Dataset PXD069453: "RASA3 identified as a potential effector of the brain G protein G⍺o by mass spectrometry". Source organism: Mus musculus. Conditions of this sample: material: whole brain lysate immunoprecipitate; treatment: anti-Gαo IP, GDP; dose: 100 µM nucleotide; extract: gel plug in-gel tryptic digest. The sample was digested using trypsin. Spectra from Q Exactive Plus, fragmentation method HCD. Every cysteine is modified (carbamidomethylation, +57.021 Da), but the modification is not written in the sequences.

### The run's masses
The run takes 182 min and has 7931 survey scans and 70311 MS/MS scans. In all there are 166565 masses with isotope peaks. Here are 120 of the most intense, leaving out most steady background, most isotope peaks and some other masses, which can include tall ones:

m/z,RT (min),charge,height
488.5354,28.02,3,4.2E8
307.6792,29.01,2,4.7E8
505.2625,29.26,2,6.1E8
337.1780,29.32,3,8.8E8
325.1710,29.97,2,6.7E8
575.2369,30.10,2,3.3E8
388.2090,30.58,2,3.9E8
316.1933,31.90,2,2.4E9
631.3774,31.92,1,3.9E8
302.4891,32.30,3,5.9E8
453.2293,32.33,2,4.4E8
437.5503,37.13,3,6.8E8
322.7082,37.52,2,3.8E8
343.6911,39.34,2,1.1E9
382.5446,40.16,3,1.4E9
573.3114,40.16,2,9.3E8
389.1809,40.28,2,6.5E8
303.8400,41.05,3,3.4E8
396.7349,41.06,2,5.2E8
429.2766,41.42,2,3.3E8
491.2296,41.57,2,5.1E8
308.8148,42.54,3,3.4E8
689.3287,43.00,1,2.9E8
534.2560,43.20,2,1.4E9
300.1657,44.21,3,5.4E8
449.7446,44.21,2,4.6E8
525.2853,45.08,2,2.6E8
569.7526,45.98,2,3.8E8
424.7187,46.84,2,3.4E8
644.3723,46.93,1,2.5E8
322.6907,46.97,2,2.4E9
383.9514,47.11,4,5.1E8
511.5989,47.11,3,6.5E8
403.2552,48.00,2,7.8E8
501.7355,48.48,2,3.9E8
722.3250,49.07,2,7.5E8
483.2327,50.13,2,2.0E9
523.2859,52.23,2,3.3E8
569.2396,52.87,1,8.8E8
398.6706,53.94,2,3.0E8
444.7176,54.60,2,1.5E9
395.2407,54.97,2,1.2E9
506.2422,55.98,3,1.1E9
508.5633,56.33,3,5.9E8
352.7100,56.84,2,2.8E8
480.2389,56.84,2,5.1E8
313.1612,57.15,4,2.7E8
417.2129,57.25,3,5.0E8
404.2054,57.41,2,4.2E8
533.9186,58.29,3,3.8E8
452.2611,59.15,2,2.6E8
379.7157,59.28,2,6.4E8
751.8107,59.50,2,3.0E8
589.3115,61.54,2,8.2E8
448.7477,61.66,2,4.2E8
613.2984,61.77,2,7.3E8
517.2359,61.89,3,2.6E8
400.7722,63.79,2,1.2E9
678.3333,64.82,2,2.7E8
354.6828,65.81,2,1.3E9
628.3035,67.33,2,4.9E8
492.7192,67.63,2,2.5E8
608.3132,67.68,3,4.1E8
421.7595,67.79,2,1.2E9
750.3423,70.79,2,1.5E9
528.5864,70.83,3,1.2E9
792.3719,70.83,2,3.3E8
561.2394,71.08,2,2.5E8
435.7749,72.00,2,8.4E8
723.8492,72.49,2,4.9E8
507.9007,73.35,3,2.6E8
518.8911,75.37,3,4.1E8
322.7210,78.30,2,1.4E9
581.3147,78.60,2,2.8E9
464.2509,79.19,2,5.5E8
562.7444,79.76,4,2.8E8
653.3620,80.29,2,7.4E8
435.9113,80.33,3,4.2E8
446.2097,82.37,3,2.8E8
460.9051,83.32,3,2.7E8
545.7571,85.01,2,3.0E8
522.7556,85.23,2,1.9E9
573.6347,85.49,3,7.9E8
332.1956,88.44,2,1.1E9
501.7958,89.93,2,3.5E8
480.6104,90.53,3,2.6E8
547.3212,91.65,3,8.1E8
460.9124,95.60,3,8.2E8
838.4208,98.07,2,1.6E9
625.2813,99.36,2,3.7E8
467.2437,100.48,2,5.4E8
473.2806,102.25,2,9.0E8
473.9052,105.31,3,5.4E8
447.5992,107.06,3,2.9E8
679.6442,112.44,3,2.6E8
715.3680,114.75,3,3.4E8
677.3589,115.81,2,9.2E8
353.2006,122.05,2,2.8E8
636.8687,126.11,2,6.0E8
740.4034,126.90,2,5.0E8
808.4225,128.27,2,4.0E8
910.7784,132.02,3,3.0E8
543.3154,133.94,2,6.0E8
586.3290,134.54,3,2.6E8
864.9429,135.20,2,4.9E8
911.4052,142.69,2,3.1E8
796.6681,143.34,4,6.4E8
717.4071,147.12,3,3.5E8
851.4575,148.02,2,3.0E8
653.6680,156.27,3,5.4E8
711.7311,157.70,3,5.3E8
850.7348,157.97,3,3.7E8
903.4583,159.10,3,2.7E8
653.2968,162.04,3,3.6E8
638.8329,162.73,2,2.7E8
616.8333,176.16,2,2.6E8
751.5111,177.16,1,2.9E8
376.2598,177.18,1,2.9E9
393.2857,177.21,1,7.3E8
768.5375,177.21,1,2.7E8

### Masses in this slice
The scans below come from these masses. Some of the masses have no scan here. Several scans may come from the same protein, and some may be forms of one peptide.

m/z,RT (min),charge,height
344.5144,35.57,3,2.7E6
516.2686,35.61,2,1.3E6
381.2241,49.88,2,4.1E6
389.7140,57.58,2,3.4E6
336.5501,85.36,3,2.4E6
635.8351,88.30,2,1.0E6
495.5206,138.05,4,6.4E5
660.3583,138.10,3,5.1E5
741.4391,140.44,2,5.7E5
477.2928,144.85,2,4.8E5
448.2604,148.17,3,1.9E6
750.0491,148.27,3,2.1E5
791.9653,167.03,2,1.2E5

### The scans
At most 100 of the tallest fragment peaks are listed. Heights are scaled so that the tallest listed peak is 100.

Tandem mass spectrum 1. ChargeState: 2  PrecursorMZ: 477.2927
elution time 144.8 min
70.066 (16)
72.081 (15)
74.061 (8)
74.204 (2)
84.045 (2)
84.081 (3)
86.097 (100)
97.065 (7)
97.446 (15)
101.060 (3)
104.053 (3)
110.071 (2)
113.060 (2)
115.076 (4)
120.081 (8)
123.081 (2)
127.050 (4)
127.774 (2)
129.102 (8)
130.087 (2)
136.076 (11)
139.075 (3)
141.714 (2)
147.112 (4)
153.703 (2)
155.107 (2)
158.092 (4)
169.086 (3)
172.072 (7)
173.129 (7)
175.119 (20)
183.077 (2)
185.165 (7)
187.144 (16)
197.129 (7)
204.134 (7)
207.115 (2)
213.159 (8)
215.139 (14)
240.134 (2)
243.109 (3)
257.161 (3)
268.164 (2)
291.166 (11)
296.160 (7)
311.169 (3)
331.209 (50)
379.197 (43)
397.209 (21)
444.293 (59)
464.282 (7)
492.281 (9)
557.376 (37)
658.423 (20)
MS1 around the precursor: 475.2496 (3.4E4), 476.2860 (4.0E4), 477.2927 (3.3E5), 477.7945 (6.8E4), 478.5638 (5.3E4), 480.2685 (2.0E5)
Proposed peptide: (-17.03)-QALTLLGVR
Confidence in the match: 0.99
Fragment annotation: immonium V 72.08, immonium T 74.06, a1 84.05, immonium L/I 86.10, y1-NH3 158.09, y1 175.12, b2 183.08, int LT-CO 187.14, int LT-H2O 197.13, int LT 215.14, y2-NH3 257.16, a3 268.16, b3 296.16, y3 331.21, b4-H2O 379.20, b4 397.21, y4 444.29, b5-H2O 492.28, y5 557.38, y6 658.42

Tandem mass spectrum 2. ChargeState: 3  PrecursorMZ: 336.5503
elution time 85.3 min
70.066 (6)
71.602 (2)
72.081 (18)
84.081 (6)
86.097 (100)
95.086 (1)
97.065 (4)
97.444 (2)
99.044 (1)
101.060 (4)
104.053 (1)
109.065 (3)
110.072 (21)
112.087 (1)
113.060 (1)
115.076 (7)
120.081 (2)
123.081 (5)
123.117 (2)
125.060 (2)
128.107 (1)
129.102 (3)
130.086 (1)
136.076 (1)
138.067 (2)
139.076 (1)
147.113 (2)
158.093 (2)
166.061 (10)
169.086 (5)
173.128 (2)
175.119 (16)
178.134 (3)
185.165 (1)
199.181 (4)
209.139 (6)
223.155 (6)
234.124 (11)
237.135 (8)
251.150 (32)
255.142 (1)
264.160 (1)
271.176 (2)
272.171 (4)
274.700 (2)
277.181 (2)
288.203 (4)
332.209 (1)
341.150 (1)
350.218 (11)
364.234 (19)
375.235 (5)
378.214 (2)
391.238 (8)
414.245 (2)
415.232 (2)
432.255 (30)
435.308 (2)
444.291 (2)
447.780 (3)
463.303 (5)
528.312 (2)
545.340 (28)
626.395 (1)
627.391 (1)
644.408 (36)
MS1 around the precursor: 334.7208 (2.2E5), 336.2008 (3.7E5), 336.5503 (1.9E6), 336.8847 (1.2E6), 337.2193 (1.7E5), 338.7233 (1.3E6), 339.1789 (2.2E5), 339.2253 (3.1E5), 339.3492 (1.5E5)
Proposed peptide: ILHVLGSIR
Confidence in the match: 0.99
Fragment annotation: immonium V 72.08, immonium L/I 86.10, immonium H 110.07, immonium R-NH3 112.09, y1-NH3 158.09, y1 175.12, a2 199.18, int HV-CO 209.14, int LH-CO 223.16, int HV 237.14, int LH 251.15, y2-NH3 271.18, y2 288.20, int LHV 350.22, b3 364.23, y3 375.24, y7++ 391.24, y4-H2O 414.25, y4-NH3 415.23, y4 432.26, a4 435.31, y8++ 447.78, b4 463.30, y5-NH3 528.31, y5 545.34, y6-H2O 626.40, y6 644.41

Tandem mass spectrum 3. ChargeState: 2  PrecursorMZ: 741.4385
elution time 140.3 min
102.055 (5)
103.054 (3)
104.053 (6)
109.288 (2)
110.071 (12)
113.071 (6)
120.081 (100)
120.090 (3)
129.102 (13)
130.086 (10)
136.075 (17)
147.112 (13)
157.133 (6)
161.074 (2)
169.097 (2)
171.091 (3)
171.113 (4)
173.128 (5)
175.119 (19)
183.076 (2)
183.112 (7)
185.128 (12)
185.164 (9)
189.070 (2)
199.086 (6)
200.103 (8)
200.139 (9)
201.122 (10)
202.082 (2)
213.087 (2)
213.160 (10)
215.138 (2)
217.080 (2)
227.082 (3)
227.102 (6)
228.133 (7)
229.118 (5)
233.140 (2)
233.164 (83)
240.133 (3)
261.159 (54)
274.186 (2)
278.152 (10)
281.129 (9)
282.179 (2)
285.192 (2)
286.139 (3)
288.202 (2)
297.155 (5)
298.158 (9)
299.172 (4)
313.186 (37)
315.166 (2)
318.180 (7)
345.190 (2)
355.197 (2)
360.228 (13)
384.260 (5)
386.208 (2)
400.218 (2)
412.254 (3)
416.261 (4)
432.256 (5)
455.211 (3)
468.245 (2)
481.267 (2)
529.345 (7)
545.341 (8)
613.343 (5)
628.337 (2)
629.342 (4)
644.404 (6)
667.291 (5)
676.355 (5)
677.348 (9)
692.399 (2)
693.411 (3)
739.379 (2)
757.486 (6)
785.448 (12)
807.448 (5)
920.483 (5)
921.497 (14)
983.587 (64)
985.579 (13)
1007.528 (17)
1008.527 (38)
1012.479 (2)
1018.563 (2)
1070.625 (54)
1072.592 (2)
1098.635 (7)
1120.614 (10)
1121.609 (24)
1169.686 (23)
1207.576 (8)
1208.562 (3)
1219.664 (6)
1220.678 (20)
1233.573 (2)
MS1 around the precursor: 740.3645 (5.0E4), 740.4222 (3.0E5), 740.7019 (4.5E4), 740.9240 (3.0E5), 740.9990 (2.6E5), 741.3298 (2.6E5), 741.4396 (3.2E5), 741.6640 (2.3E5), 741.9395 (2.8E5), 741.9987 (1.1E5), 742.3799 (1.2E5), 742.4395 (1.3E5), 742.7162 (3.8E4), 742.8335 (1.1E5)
Proposed peptide: LAQVSPELVLASVR
Confidence in the match: 0.99
Fragment annotation: immonium E 102.06, a2 157.13, y1 175.12, b2 185.13, y2 274.19, a3 285.19, int QVS-H2O 297.16, int AQV 299.17, b3 313.19, int QVS 315.17, a4 384.26, b4 412.25, y4 432.26, y5 545.34, y6 644.40, y7 757.49, y9 983.59, y10 1070.63, y11 1169.69

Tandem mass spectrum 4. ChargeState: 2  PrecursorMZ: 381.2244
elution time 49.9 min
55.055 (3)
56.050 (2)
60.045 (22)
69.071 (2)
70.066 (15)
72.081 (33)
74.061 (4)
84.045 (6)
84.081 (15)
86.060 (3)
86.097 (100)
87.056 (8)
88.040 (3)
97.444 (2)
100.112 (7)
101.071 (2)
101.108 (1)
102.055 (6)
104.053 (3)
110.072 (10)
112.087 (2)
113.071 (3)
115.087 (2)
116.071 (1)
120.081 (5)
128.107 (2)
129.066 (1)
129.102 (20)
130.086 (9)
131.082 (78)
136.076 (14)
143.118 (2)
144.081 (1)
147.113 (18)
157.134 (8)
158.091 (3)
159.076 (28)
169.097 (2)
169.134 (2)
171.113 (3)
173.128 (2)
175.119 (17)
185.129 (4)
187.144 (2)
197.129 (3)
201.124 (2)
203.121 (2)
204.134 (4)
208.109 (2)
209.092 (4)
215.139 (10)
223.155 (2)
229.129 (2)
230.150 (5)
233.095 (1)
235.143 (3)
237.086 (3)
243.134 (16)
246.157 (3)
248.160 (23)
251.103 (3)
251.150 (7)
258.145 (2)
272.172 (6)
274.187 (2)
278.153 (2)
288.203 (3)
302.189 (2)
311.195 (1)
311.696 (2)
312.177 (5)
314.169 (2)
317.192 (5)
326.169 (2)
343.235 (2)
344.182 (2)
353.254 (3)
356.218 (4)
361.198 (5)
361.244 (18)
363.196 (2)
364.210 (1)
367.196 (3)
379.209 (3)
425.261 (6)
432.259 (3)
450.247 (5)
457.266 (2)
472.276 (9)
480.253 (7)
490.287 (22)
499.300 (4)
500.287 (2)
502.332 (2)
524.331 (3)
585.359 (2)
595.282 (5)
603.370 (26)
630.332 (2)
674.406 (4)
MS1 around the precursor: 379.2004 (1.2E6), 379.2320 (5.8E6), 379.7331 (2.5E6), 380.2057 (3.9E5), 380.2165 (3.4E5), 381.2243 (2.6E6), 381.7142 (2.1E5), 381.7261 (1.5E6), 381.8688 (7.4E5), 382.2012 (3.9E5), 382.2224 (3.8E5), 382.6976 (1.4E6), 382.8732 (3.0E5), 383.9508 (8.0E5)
Proposed peptide: SAIELTK
Confidence in the match: 0.99
Fragment annotation: a1 60.05, immonium T 74.06, immonium E-H2O 84.05, immonium K-NH3 84.08, immonium L/I 86.10, immonium K 101.11, immonium E 102.06, y1-H2O 129.10, y1-NH3 130.09, a2 131.08, y1 147.11, int AI-CO 157.13, b2 159.08, int AI 185.13, int LT-CO 187.14, int LT-H2O 197.13, int LT 215.14, y2-H2O 230.15, int IE 243.13, y2 248.16, y5++ 302.19, int AIE 314.17, int ELT-H2O 326.17, y3-H2O 343.24, int ELT 344.18, int IEL 356.22, y3 361.24, int IELT 457.27, y4-H2O 472.28, y4 490.29, y5-H2O 585.36, y5 603.37, y6 674.41
Probable second peptide in the scan: HLQAVDYAAR [z=3] - y1 175.12, y2 246.16, b2 251.15, y3 317.19, b3 379.21, b4 450.25, y4 480.25, y5 595.28

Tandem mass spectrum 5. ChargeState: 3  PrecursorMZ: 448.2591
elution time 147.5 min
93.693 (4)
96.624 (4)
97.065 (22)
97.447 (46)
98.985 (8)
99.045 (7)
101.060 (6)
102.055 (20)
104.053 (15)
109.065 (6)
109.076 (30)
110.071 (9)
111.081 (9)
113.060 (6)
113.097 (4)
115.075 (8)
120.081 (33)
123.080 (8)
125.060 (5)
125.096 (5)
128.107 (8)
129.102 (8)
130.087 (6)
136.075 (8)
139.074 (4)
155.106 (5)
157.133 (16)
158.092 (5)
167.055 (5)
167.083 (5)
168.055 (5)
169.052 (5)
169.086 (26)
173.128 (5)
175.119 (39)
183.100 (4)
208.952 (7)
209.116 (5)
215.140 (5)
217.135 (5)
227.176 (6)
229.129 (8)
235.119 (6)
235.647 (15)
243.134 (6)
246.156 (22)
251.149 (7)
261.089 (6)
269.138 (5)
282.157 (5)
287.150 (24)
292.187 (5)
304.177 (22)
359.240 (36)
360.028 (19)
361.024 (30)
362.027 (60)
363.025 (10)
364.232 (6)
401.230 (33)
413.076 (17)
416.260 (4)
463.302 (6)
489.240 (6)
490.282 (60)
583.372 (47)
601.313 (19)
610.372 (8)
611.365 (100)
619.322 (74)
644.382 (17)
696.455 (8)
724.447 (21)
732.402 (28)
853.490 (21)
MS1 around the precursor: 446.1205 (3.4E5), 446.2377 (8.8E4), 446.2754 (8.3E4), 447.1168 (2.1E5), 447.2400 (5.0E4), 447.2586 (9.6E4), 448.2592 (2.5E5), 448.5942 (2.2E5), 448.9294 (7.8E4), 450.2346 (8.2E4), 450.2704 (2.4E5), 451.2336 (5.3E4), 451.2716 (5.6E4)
Proposed peptide: FRPPLLEMLAR
Confidence in the match: 0.99
Fragment annotation: immonium E 102.06, immonium M 104.05, immonium F 120.08, y1-NH3 158.09, y1 175.12, int LE-CO 215.14, int LL 227.18, y2-NH3 229.13, int LE 243.13, y2 246.16, int EM 261.09, b2-NH3 287.15, b2 304.18, y3 359.24, b3 401.23, y4 490.28, a5 583.37, y5-H2O 601.31, b5 611.37, y5 619.32, a6 696.46, b6 724.45, y6 732.40, b7 853.49

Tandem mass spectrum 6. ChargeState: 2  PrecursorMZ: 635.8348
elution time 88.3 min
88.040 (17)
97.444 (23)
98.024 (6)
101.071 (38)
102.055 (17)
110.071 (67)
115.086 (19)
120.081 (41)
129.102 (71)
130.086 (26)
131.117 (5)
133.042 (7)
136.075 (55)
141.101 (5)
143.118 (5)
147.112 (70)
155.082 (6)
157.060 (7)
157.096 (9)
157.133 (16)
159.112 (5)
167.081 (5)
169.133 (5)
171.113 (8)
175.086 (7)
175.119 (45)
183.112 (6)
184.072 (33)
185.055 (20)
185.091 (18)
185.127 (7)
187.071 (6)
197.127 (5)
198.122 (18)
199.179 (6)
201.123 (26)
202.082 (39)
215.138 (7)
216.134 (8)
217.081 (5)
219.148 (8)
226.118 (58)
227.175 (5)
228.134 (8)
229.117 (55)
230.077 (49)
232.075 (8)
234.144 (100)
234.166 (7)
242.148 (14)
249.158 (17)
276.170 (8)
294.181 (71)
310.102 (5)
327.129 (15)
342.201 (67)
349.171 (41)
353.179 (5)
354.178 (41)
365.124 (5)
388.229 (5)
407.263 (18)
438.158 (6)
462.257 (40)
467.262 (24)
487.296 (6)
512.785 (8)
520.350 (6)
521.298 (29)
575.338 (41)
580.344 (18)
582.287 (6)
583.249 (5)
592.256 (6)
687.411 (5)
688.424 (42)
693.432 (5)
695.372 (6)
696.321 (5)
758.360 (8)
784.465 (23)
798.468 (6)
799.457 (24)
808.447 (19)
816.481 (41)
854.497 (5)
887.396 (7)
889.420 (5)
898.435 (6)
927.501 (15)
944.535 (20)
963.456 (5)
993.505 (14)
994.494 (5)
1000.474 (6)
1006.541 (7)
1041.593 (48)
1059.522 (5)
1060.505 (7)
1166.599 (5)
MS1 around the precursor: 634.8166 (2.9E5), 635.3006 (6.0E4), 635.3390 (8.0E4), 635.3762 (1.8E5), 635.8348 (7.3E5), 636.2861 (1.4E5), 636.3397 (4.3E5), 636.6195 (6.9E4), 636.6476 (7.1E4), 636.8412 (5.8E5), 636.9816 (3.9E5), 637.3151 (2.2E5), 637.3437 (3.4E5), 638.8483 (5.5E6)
Proposed peptide: NDPQQLLLDSK
Confidence in the match: 0.99
Fragment annotation: immonium D 88.04, immonium Q 101.07, y1-H2O 129.10, y1-NH3 130.09, y1 147.11, a2 202.08, y2-H2O 216.13, b2 230.08, y2 234.14, b3-NH3 310.10, b3 327.13, int LLD 342.20, y3 349.17, int PQQ 354.18, b4-NH3 438.16, y4 462.26, int PQQL 467.26, y9-NH3++ 512.79, y9++ 521.30, y5 575.34, int PQQLL 580.34, b5 583.25, y6 688.42, int PQQLLL 693.43, b6 696.32, y7-H2O 798.47, y7-NH3 799.46, y7 816.48, y8-NH3 927.50, y8 944.54, y9 1041.59

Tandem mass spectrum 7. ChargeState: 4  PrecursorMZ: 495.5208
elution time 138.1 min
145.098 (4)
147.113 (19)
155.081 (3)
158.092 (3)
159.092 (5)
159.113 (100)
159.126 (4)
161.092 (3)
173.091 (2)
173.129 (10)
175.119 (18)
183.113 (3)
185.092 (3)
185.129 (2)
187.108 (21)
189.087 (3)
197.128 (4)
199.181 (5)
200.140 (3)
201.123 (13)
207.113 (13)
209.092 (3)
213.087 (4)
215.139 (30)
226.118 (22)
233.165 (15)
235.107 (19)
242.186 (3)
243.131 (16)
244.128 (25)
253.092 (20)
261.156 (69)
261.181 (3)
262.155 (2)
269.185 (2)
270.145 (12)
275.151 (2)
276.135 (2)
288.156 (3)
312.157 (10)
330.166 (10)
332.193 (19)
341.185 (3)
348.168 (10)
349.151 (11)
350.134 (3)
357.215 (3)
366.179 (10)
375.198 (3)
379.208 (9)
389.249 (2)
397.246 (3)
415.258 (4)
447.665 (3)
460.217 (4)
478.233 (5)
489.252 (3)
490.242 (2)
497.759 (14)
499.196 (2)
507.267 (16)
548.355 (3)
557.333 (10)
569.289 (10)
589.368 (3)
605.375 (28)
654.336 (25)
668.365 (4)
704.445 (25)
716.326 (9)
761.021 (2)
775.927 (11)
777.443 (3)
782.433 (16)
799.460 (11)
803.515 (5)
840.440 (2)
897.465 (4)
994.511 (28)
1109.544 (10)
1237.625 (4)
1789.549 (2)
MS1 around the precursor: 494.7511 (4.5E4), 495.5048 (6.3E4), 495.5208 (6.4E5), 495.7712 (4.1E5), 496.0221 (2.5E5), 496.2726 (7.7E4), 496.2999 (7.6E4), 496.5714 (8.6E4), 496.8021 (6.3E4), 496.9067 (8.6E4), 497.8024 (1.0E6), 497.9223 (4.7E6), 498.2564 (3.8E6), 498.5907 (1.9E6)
Proposed peptide: SVLESLIKDPDKFQFGR
Confidence in the match: 0.99
Fragment annotation: y1-NH3 158.09, a2 159.11, y1 175.12, b2 187.11, int LES-H2O 312.16, int LES 330.17, int KDP 341.19, int IKD 357.22, y3 379.21, y4-NH3 490.24, y8++ 497.76, y4 507.27, y5 654.34, y13++ 775.93, y6 782.43, y14++ 840.44, y7 897.47, y8 994.51, y9 1109.54, y10 1237.63

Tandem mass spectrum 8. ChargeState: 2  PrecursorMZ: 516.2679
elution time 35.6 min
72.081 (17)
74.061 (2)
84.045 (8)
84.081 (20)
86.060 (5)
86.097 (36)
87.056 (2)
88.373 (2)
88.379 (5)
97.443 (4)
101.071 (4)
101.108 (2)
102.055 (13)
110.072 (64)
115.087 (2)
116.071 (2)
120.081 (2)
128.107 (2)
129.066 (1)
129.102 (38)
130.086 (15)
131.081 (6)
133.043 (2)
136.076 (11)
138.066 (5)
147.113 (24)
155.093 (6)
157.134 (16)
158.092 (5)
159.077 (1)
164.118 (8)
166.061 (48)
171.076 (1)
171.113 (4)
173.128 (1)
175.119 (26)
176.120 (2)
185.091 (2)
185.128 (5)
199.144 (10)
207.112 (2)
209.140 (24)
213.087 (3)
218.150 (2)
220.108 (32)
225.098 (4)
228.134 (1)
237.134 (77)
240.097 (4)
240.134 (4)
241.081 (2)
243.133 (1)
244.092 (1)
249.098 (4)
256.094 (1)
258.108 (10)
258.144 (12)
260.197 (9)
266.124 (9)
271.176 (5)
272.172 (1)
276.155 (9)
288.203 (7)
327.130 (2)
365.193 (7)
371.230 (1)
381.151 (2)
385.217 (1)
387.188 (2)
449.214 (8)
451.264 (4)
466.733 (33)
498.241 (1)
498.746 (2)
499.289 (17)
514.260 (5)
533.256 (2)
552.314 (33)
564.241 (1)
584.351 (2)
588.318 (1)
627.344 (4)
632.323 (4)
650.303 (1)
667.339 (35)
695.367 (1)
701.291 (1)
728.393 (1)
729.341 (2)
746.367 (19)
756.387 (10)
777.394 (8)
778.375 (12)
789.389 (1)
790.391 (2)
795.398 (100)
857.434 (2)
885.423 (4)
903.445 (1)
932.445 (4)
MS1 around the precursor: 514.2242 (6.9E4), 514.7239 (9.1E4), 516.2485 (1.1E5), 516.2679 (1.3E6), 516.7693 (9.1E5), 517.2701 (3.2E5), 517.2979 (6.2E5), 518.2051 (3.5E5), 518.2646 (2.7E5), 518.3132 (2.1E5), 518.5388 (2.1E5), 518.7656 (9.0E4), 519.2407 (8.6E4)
Proposed peptide: VHQDTYIR
Confidence in the match: 0.99
Fragment annotation: immonium V 72.08, immonium T 74.06, immonium Q-NH3 84.05, immonium L/I 86.10, immonium Q 101.07, immonium H 110.07, immonium Y 136.08, y1-NH3 158.09, y1 175.12, y1 M+1 176.12, a2 209.14, b2 237.13, int QD 244.09, int HQ 266.12, y2-NH3 271.18, y2 288.20, b3 365.19, int HQD 381.15, y3 451.26, y7++ 466.73, y4 552.31, b5-NH3 564.24, y5 667.34, y6-H2O 777.39, y6-NH3 778.38, y6 795.40

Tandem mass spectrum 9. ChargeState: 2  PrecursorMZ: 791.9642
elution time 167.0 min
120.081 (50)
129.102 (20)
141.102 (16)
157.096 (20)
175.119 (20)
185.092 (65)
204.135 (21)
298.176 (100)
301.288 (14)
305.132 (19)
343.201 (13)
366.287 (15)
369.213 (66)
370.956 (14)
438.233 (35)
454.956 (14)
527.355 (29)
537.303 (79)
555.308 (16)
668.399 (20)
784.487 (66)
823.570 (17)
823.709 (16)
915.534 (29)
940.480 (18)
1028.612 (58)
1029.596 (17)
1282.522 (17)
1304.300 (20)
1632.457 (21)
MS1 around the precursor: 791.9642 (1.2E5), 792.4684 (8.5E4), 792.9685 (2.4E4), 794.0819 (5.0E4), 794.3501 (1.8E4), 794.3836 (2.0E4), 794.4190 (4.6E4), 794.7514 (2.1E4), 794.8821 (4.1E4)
Proposed peptide: (+26.02)-SALASVIMGLSPILGK
Confidence in the match: 0.90
Fragment annotation: y1-H2O 129.10, a2 157.10, b2 185.09, y2 204.14, b3 298.18, b4 369.21, b5-H2O 438.23, y5 527.36, b6-H2O 537.30, b6 555.31, b7 668.40, y8 784.49, y9 915.53, y10 1028.61

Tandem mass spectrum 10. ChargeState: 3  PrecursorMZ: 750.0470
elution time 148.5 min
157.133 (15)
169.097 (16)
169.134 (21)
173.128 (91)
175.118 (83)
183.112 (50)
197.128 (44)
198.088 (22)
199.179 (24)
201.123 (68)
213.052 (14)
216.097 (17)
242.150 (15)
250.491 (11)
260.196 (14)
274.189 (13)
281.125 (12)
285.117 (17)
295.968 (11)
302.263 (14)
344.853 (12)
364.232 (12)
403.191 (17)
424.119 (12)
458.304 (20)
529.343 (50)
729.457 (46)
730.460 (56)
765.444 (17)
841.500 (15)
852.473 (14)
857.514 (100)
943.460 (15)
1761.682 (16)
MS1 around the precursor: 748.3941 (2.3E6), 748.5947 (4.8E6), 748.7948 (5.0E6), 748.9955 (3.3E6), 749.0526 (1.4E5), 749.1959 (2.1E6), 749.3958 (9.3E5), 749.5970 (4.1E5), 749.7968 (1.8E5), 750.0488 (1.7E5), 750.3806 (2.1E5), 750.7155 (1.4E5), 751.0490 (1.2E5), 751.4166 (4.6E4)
Proposed peptide: none found

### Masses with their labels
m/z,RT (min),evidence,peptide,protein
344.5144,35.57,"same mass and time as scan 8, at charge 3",VHQDTYIR,Elmo2
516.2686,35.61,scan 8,VHQDTYIR,Elmo2
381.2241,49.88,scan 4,SAIELTK,Elmo2
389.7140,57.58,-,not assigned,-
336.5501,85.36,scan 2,ILHVLGSIR,Actr10
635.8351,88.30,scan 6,NDPQQLLLDSK,Myo5b
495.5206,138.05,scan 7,SVLESLIKDPDKFQFGR,Myo5b
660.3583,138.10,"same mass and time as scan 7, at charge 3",SVLESLIKDPDKFQFGR,Myo5b
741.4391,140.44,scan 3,LAQVSPELVLASVR,Xpot
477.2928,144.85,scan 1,(-17.03)-QALTLLGVR,Myo5b
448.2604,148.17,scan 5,FRPPLLEMLAR,Wdr7
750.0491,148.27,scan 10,not assigned,-
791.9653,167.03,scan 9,(+26.02)-SALASVIMGLSPILGK,Ppp2r1a

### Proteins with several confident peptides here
- Scans 1, 6 and 7: 3 peptides of Unconventional myosin-Vb (Myo5b, P21271). These scans cover residues 310-318, 728-744 and 1775-1785 of its 1818 residues.
- Scans 4 and 8: 2 peptides of Engulfment and cell motility protein 2 (Elmo2, Q8BHL5). These scans cover residues 395-402 and 421-427 of its 732 residues.